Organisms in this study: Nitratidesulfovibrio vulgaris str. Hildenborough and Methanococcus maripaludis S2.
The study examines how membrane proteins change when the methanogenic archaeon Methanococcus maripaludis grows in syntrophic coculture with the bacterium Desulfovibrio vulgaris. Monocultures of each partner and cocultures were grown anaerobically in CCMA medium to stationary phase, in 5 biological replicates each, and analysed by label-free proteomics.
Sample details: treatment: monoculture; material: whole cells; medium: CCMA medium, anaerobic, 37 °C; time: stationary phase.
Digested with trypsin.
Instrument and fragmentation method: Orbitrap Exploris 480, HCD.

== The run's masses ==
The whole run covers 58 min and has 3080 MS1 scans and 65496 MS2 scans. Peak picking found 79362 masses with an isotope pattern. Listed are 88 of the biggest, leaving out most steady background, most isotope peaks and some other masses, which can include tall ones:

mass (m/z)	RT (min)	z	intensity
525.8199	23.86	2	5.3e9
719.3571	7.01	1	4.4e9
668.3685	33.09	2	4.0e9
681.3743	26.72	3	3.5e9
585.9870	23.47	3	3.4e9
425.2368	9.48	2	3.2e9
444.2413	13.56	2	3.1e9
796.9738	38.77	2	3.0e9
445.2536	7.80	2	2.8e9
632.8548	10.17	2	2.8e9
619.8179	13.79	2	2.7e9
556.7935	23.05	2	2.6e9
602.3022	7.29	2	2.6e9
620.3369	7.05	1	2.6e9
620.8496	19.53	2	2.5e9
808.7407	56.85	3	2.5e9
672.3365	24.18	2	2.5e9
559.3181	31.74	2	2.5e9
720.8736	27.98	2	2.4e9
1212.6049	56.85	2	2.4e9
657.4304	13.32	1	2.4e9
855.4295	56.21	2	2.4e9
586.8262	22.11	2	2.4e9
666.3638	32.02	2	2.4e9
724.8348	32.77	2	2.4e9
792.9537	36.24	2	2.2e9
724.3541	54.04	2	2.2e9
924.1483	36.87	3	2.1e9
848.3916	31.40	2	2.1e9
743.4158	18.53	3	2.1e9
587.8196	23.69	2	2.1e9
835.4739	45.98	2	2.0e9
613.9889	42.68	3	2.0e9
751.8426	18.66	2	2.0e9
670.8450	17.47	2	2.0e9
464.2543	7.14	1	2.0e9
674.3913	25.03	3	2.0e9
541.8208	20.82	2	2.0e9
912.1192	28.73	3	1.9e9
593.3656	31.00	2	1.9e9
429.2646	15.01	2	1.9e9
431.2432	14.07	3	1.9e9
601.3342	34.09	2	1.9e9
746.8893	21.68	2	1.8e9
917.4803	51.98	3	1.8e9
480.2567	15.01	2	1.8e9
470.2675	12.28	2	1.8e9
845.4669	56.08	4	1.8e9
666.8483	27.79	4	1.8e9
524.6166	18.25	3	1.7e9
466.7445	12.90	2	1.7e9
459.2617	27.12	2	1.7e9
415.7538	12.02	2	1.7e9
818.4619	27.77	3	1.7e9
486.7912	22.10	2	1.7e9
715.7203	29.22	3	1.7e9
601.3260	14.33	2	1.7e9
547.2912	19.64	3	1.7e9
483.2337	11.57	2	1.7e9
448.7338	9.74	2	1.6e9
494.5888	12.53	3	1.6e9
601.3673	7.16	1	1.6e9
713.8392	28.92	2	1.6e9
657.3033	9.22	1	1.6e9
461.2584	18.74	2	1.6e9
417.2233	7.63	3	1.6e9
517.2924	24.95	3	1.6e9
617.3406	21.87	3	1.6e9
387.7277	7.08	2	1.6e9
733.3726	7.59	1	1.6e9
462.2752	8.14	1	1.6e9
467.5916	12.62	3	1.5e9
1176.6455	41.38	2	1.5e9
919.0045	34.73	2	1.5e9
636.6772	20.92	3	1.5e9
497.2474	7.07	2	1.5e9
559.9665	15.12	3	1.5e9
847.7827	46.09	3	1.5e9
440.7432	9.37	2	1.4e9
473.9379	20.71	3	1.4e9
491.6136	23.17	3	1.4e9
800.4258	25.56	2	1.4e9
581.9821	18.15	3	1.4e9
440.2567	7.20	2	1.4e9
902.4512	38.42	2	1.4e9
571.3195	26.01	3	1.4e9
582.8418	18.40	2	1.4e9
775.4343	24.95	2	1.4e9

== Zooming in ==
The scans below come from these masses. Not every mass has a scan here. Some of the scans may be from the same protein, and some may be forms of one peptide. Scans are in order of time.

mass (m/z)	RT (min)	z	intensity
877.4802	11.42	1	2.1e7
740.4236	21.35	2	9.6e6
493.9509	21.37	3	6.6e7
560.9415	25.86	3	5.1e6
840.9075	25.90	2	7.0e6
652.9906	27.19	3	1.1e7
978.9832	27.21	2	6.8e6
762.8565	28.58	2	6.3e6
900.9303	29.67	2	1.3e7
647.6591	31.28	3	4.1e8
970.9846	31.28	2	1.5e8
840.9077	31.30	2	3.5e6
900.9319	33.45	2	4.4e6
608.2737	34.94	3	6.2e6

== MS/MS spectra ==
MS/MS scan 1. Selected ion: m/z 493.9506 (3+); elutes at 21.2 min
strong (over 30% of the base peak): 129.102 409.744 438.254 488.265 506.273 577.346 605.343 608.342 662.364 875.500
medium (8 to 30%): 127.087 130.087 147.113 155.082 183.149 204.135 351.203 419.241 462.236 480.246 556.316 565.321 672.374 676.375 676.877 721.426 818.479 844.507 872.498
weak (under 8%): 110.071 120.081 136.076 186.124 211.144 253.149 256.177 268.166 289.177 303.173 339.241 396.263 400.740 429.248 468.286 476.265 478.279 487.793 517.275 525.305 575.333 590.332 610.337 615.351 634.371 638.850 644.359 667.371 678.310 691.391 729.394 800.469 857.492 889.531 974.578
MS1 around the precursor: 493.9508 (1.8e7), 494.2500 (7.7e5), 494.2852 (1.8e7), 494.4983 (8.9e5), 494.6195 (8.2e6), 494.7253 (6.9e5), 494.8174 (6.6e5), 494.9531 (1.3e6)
Peak assignments: 147.113: y(1) | 204.135: y(2) | 351.203: y(3) | 480.246: y(4) | 608.342: y(5) | 721.426: y(6) | 818.479: y(7) | 409.744: y(7)²⁺ | 875.500: y(8) | 438.254: y(8)²⁺ | 974.578: y(9) | 487.793: y(9)²⁺ | 256.177: b(2) | 419.241: b(3) | 506.273: b(4) | 605.343: b(5) | 303.173: b(5)²⁺ | 662.364: b(6) | 872.498: b(8) | 565.321: b(10)²⁺ | 667.371: b(12)²⁺ | 129.102: y(1)-H2O | 130.087: y(1)-NH3 | 186.124: y(2)-H2O | 462.236: y(4)-H2O | 590.332: y(5)-H2O | 800.469: y(7)-H2O | 400.740: y(7)-H2O²⁺ | 857.492: y(8)-H2O | 429.248: y(8)-H2O²⁺ | 120.081: b(2)-NH3²⁺ | 644.359: b(6)-H2O | 556.316: b(10)-H2O²⁺ | 478.279: a(4) | 577.346: a(5) | 634.371: a(6) | 844.507: a(8) | 127.087: internal GP-CO | 155.082: internal GP | 183.149: internal PL-CO | 211.144: internal PL | 268.166: internal GPL | 339.241: internal PLK | 396.263: internal GPLK | 468.286: internal PLKE | 615.351: internal PLKEF | 672.374: internal PLKEFG | 136.076: immonium Y
Putative peptide: RVYSVGPLKEFGK
P(correct): 0.99
Protein: Small ribosomal subunit protein uS2 (rps2, Q6LZG2)

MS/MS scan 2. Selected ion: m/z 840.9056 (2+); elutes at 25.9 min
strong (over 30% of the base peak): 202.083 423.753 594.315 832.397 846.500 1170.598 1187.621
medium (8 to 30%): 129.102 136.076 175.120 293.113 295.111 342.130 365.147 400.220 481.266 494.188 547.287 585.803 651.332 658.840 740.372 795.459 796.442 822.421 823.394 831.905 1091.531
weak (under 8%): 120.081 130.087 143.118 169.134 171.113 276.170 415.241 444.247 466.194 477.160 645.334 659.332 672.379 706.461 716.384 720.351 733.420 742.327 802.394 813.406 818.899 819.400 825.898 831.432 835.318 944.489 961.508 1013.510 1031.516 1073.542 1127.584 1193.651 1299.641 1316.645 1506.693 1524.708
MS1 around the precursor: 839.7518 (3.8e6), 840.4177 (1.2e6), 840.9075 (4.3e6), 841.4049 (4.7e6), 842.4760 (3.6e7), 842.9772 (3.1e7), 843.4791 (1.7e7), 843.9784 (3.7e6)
Peak assignments: 175.120: y(1) | 733.420: y(6) | 846.500: y(7) | 423.753: y(7)²⁺ | 481.266: y(8)²⁺ | 1187.621: y(10) | 594.315: y(10)²⁺ | 658.840: y(11)²⁺ | 740.372: y(12)²⁺ | 202.083: b(2) | 365.147: b(3) | 494.188: b(4) | 835.318: b(7) | 1506.693: b(13) | 415.241: y(3)-NH3 | 716.384: y(6)-NH3 | 944.489: y(8)-NH3 | 1073.542: y(9)-NH3 | 1170.598: y(10)-NH3 | 585.803: y(10)-NH3²⁺ | 1299.641: y(11)-NH3 | 477.160: b(4)-NH3 | 466.194: a(4) | 831.905: precursor-H2O²⁺ | 832.397: precursor-NH3²⁺ | 143.118: internal AV-CO | 171.113: internal AV | 293.113: internal YE | 342.130: internal PED | 136.076: immonium Y
Putative peptide: SNYEPEDIMAVTRR
P(correct): 0.99
Protein: Small ribosomal subunit protein uS2 (rps2, Q6LZG2)

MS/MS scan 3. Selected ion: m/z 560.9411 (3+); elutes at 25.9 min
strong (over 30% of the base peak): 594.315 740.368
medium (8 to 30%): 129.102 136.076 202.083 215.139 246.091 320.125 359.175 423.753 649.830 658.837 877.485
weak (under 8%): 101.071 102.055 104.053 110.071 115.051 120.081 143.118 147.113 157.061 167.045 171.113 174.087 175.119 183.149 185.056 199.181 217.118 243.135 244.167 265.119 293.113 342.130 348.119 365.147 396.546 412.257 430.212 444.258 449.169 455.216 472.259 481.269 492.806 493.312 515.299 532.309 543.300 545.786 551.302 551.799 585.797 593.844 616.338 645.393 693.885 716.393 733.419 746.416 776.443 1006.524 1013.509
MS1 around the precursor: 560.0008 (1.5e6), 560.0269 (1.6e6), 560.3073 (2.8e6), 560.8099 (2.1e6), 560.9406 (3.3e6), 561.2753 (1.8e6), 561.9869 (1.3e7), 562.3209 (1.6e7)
The same neutral mass as scan 2, at another charge and at about the same time. Shared peaks include scan 2's b(3), y(1), y(6), y(7)²⁺, y(8)²⁺, y(10)²⁺, y(11)²⁺ and y(12)²⁺.
Peak assignments: 175.119: y(1) | 733.419: y(6) | 423.753: y(7)²⁺ | 481.269: y(8)²⁺ | 545.786: y(9)²⁺ | 594.315: y(10)²⁺ | 658.837: y(11)²⁺ | 740.368: y(12)²⁺ | 202.083: b(2) | 365.147: b(3) | 716.393: y(6)-NH3 | 472.259: y(8)-H2O²⁺ | 585.797: y(10)-NH3²⁺ | 649.830: y(11)-H2O²⁺ | 185.056: b(2)-NH3 | 348.119: b(3)-NH3 | 174.087: a(2) | 143.118: internal AV-CO | 171.113: internal AV | 265.119: internal YE-CO | 293.113: internal YE | 342.130: internal PED | 455.216: internal PEDI | 102.055: immonium E | 104.053: immonium M | 136.076: immonium Y
Putative peptide: SNYEPEDIMAVTRR
P(correct): 0.99
Protein: Small ribosomal subunit protein uS2 (rps2, Q6LZG2)

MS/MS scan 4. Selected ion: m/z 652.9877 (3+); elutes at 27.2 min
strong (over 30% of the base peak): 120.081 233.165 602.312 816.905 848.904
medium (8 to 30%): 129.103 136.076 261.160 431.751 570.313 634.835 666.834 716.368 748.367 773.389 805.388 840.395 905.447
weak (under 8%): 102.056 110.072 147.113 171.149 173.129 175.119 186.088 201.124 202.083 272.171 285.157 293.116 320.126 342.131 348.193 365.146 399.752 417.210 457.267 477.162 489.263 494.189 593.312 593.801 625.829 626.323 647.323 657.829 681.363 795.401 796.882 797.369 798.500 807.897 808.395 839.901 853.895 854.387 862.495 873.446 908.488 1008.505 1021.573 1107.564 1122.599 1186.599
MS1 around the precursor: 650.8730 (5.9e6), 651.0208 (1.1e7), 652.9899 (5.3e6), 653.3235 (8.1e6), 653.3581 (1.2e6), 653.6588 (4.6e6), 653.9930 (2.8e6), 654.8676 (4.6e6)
Peak assignments: 175.119: y(1) | 862.495: y(7) | 431.751: y(7)²⁺ | 489.263: y(8)²⁺ | 602.312: y(10)²⁺ | 666.834: y(11)²⁺ | 748.367: y(12)²⁺ | 805.388: y(13)²⁺ | 848.904: y(14)²⁺ | 905.447: y(15)²⁺ | 261.160: b(2) | 348.193: b(3) | 798.500: y(7)-CH4SO | 399.752: y(7)-CH4SO²⁺ | 457.267: y(8)-CH4SO²⁺ | 1186.599: y(10)-NH3 | 570.313: y(10)-CH4SO²⁺ | 593.312: y(10)-H2O²⁺ | 593.801: y(10)-NH3²⁺ | 634.835: y(11)-CH4SO²⁺ | 657.829: y(11)-H2O²⁺ | 716.368: y(12)-CH4SO²⁺ | 773.389: y(13)-CH4SO²⁺ | 796.882: y(13)-NH3²⁺ | 816.905: y(14)-CH4SO²⁺ | 839.901: y(14)-H2O²⁺ | 840.395: y(14)-NH3²⁺ | 873.446: y(15)-CH4SO²⁺ | 233.165: a(2) | 173.129: internal LS-CO | 201.124: internal LS | 202.083: internal SN | 293.116: internal YE | 342.131: internal PED | 365.146: internal SNY | 494.189: internal SNYE | 102.056: immonium E | 120.081: immonium F | 136.076: immonium Y
Putative peptide: FLSNYEPEDIM[+15.9949]AVTRR
P(correct): 0.99
Protein: Small ribosomal subunit protein uS2 (rps2, Q6LZG2)

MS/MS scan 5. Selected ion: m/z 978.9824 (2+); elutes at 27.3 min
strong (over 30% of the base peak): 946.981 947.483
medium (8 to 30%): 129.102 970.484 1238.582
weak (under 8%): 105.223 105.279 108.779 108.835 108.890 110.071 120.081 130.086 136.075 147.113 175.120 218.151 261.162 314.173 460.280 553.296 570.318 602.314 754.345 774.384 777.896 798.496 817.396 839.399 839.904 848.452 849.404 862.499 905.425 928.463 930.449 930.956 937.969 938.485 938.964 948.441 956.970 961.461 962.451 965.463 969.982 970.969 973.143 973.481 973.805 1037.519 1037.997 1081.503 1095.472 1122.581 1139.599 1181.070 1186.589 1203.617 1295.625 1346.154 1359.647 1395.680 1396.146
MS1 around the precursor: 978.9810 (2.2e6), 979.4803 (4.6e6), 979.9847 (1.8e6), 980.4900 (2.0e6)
The same neutral mass as scan 4, in a different charge state and at about the same time. Shared peaks include scan 4's b(2), y(1), y(7) and y(10)²⁺.
Peak assignments: 175.120: y(1) | 862.499: y(7) | 1203.617: y(10) | 602.314: y(10)²⁺ | 261.162: b(2) | 754.345: b(6) | 1095.472: b(9) | 798.496: y(7)-CH4SO | 1186.589: y(10)-NH3 | 570.318: y(10)-CH4SO²⁺ | 839.904: y(14)-H2O²⁺ | 946.981: precursor-CH4SO²⁺ | 969.982: precursor-H2O²⁺ | 120.081: immonium F | 136.075: immonium Y | 947.483: precursor-CH4SO²⁺ isotope | 970.484: precursor-H2O²⁺ isotope
Putative peptide: FLSNYEPEDIM[+15.9949]AVTRR
P(correct): 0.90
Protein: Small ribosomal subunit protein uS2 (rps2, Q6LZG2)

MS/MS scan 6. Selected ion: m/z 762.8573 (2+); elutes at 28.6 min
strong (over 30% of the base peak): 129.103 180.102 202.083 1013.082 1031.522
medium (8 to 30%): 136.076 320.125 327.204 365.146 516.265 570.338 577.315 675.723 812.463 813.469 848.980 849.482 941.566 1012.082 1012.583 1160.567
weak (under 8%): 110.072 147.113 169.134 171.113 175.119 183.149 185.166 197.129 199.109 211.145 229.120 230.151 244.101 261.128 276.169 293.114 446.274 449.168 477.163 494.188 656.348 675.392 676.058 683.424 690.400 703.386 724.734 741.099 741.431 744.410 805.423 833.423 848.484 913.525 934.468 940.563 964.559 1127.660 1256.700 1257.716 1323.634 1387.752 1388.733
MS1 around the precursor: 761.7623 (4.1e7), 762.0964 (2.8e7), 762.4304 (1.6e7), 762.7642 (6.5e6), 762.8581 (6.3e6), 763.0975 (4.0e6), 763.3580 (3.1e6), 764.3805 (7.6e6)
Relative to scan 2, the neutral mass is about 156.10 Da lighter. Shared peaks include that scan's b(2), b(3), b(4) and y(1). Moved by the same mass, divided by the ion's charge: that scan's y(6) to 577.315 (y(5) here), y(7) to 690.400 (y(6) here), y(10) to 1031.522 (y(9) here), y(10)²⁺ to 516.265 (y(9)²⁺ here).
Peak assignments: 175.119: y(1) | 276.169: y(2) | 446.274: y(4) | 577.315: y(5) | 690.400: y(6) | 805.423: y(7) | 934.468: y(8) | 1031.522: y(9) | 516.265: y(9)²⁺ | 1160.567: y(10) | 1323.634: y(11) | 202.083: b(2) | 365.146: b(3) | 494.188: b(4) | 477.163: b(4)-NH3 | 136.076: immonium Y
Putative peptide: SNYEPEDIMAVTR
P(correct): 0.99
Protein: Small ribosomal subunit protein uS2 (rps2, Q6LZG2)

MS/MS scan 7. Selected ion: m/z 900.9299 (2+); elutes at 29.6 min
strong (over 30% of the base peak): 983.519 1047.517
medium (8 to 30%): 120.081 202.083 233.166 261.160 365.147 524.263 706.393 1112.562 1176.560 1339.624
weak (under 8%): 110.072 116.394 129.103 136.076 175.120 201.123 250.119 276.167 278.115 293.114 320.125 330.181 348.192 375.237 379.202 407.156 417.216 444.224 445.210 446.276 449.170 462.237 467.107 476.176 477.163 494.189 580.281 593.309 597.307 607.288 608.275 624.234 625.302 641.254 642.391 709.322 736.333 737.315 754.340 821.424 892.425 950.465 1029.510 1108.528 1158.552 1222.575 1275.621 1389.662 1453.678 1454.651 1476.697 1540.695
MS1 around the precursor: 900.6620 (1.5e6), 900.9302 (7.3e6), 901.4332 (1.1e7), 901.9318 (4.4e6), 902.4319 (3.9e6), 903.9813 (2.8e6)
Compared with scan 4, this peptide measures about 156.10 Da lighter. The peaks in common include scan 4's b(2), b(3) and y(1). Moved by the same mass, divided by the ion's charge: that scan's y(7) to 706.393 (y(6) here), y(10)²⁺ to 524.263 (y(9)²⁺ here).
Peak assignments: 175.120: y(1) | 276.167: y(2) | 375.237: y(3) | 446.276: y(4) | 593.309: y(5) | 706.393: y(6) | 821.424: y(7) | 950.465: y(8) | 1047.517: y(9) | 524.263: y(9)²⁺ | 1176.560: y(10) | 1339.624: y(11) | 1453.678: y(12) | 1540.695: y(13) | 261.160: b(2) | 348.192: b(3) | 462.237: b(4) | 625.302: b(5) | 754.340: b(6) | 642.391: y(6)-CH4SO | 983.519: y(9)-CH4SO | 1029.510: y(9)-H2O | 1112.562: y(10)-CH4SO | 1158.552: y(10)-H2O | 1275.621: y(11)-CH4SO | 1389.662: y(12)-CH4SO | 1476.697: y(13)-CH4SO | 330.181: b(3)-H2O | 444.224: b(4)-H2O | 445.210: b(4)-NH3 | 607.288: b(5)-H2O | 608.275: b(5)-NH3 | 736.333: b(6)-H2O | 737.315: b(6)-NH3 | 233.166: a(2) | 597.307: a(5) | 892.425: precursor-NH3²⁺ | 201.123: internal LS | 202.083: internal SN | 250.119: internal NY-CO | 278.115: internal NY | 293.114: internal YE | 365.147: internal SNY | 407.156: internal NYE | 494.189: internal SNYE | 120.081: immonium F | 136.076: immonium Y
Putative peptide: FLSNYEPEDIM[+15.9949]AVTR
P(correct): 0.99
Protein: Small ribosomal subunit protein uS2 (rps2, Q6LZG2)

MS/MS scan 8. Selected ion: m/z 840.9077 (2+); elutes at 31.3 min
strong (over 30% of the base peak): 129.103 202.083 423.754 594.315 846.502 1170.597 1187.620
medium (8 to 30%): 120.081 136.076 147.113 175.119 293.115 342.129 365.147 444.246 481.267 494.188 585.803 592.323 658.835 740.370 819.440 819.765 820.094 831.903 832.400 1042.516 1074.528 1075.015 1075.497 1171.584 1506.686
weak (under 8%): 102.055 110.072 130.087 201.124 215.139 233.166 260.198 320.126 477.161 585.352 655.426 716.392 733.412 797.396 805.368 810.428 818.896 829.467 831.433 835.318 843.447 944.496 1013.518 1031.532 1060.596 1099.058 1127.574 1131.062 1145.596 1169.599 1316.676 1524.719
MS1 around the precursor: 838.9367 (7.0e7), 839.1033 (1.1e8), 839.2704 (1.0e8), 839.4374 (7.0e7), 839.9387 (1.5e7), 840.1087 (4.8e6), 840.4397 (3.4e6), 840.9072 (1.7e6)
Same neutral mass as scan 3, in a different charge state, but 5 min later. Recurring here: scan 3's b(3), y(1), y(6), y(7)²⁺, y(8)²⁺, y(10)²⁺, y(11)²⁺ and y(12)²⁺.
Peak assignments: 175.119: y(1) | 733.412: y(6) | 846.502: y(7) | 423.754: y(7)²⁺ | 481.267: y(8)²⁺ | 1187.620: y(10) | 594.315: y(10)²⁺ | 1316.676: y(11) | 658.835: y(11)²⁺ | 740.370: y(12)²⁺ | 797.396: y(13)²⁺ | 202.083: b(2) | 365.147: b(3) | 494.188: b(4) | 835.318: b(7) | 1506.686: b(13) | 585.352: y(5)-NH3 | 716.392: y(6)-NH3 | 829.467: y(7)-NH3 | 944.496: y(8)-NH3 | 1169.599: y(10)-H2O | 1170.597: y(10)-NH3 | 585.803: y(10)-NH3²⁺ | 477.161: b(4)-NH3 | 831.903: precursor-H2O²⁺ | 832.400: precursor-NH3²⁺ | 201.124: internal VT | 293.115: internal YE | 342.129: internal PED | 102.055: immonium E | 136.076: immonium Y
Putative peptide: SNYEPEDIMAVTRR
P(correct): 0.99
Protein: Small ribosomal subunit protein uS2 (rps2, Q6LZG2)

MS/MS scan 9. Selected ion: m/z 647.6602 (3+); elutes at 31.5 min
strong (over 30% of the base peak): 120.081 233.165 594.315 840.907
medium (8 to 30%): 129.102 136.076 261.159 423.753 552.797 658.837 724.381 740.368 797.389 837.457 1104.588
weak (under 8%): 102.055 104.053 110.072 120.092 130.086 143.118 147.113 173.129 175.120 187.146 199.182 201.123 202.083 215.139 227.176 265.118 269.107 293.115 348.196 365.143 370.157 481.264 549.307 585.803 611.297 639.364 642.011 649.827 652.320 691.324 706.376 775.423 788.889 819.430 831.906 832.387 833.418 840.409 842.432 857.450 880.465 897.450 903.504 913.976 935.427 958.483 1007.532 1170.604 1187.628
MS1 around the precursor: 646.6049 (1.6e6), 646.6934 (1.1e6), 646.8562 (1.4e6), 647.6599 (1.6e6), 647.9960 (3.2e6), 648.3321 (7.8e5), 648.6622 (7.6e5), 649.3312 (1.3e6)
Against scan 4, this peptide measures about 15.98 Da lighter. Shared peaks include scan 4's b(2), b(3) and y(1). Moved by the same mass, divided by the ion's charge: that scan's y(7)²⁺ to 423.753, y(8)²⁺ to 481.264, y(10)²⁺ to 594.315, y(11)²⁺ to 658.837, y(12)²⁺ to 740.368.
Peak assignments: 175.120: y(1) | 423.753: y(7)²⁺ | 481.264: y(8)²⁺ | 1187.628: y(10) | 594.315: y(10)²⁺ | 658.837: y(11)²⁺ | 740.368: y(12)²⁺ | 797.389: y(13)²⁺ | 840.907: y(14)²⁺ | 897.450: y(15)²⁺ | 261.159: b(2) | 348.196: b(3) | 1170.604: y(10)-NH3 | 585.803: y(10)-NH3²⁺ | 649.827: y(11)-H2O²⁺ | 831.906: y(14)-H2O²⁺ | 832.387: y(14)-NH3²⁺ | 233.165: a(2) | 173.129: internal LS-CO | 201.123: internal LS | 202.083: internal SN | 265.118: internal YE-CO | 293.115: internal YE | 102.055: immonium E | 104.053: immonium M | 120.081: immonium F | 136.076: immonium Y
Putative peptide: FLSNYEPEDIMAVTRR
P(correct): 0.99
Protein: Small ribosomal subunit protein uS2 (rps2, Q6LZG2)

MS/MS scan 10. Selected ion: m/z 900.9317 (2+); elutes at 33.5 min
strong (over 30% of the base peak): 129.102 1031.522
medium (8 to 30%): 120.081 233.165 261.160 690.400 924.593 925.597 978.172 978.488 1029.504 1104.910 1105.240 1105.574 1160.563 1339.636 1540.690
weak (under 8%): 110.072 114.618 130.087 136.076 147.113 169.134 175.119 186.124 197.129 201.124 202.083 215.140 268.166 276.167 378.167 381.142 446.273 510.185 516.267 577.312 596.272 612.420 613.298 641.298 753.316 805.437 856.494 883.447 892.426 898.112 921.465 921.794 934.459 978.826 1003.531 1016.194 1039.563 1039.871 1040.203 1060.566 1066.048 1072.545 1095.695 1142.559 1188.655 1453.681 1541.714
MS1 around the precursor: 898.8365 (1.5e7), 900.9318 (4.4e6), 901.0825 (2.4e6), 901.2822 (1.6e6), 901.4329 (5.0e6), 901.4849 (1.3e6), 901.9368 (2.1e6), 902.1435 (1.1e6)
Same precursor as scan 7, but 4 min later. A modification may sit on another residue here, which would move the fragments between the two sites. The peaks in common include scan 7's b(2), y(1), y(2), y(4), y(11), y(12) and y(13).
Peak assignments: 175.119: y(1) | 276.167: y(2) | 446.273: y(4) | 577.312: y(5) | 690.400: y(6) | 805.437: y(7) | 934.459: y(8) | 1339.636: y(11) | 1453.681: y(12) | 1540.690: y(13) | 261.160: b(2) | 1029.504: y(9)-H2O | 233.165: a(2) | 892.426: precursor-NH3²⁺ | 120.081: immonium F | 136.076: immonium Y
Putative peptide: FLSNYEP[+15.9949]EDIMAVTR
P(correct): 0.90
Lower-ranked matches: FLSNYEPEDIM[+15.9949]AVTR (0.10)
Protein: Small ribosomal subunit protein uS2 (rps2, Q6LZG2)

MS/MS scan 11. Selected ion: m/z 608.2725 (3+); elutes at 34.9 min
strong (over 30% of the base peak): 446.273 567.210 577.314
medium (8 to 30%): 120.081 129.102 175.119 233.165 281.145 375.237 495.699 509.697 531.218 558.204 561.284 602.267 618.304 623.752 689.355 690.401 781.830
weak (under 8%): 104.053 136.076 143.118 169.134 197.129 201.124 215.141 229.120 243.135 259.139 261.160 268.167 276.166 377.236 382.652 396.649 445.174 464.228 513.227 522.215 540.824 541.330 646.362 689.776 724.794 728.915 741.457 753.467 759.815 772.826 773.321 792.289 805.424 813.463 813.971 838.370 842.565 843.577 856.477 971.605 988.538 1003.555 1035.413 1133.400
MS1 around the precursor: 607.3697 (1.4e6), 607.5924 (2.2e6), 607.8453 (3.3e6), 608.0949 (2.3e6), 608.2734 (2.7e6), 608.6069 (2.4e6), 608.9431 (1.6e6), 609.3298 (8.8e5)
Compared with scan 10, this peptide measures about 21.95 Da heavier. The peaks in common include scan 10's b(2), y(1), y(2), y(4), y(5), y(6) and y(7).
Peak assignments: 175.119: y(1) | 276.166: y(2) | 375.237: y(3) | 446.273: y(4) | 577.314: y(5) | 690.401: y(6) | 805.424: y(7) | 781.830: y(13)²⁺ | 838.370: y(14)²⁺ | 261.160: b(2) | 792.289: b(6) | 259.139: y(2)-NH3 | 772.826: y(13)-H2O²⁺ | 773.321: y(13)-NH3²⁺ | 233.165: a(2) | 602.267: precursor-H2O³⁺ | 201.124: internal LS | 229.120: internal DI | 104.053: immonium M | 120.081: immonium F | 136.076: immonium Y
Putative peptide: FLSNYEPEDIMAVTR and a calcium ion in place of two protons (+37.947 Da), position not fixed by the fragments
P(correct): 0.90
Protein: Small ribosomal subunit protein uS2 (rps2, Q6LZG2)

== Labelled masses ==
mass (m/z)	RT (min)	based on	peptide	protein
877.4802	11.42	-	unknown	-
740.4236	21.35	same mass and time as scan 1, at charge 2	RVYSVGPLKEFGK	rps2
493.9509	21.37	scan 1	RVYSVGPLKEFGK	rps2
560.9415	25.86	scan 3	SNYEPEDIMAVTRR	rps2
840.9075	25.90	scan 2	SNYEPEDIMAVTRR	rps2
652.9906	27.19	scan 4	FLSNYEPEDIM[+15.9949]AVTRR	rps2
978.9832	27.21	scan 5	FLSNYEPEDIM[+15.9949]AVTRR	rps2
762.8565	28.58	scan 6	SNYEPEDIMAVTR	rps2
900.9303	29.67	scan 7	FLSNYEPEDIM[+15.9949]AVTR	rps2
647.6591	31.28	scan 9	FLSNYEPEDIMAVTRR	rps2
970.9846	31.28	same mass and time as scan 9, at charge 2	FLSNYEPEDIMAVTRR	rps2
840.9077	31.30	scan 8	SNYEPEDIMAVTRR	rps2
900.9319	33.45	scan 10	FLSNYEP[+15.9949]EDIMAVTR (site uncertain)	rps2
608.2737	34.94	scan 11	FLSNYEPEDIMAVTR with a calcium ion in place of two protons (+37.947 Da) (unlocalised)	rps2

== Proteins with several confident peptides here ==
- Scans 1, 2, 3, 4, 5, 6, 7, 8, 9, 10 and 11: 5 peptides of Small ribosomal subunit protein uS2 (rps2, Q6LZG2). These scans cover residues 59-86 of its 220 residues.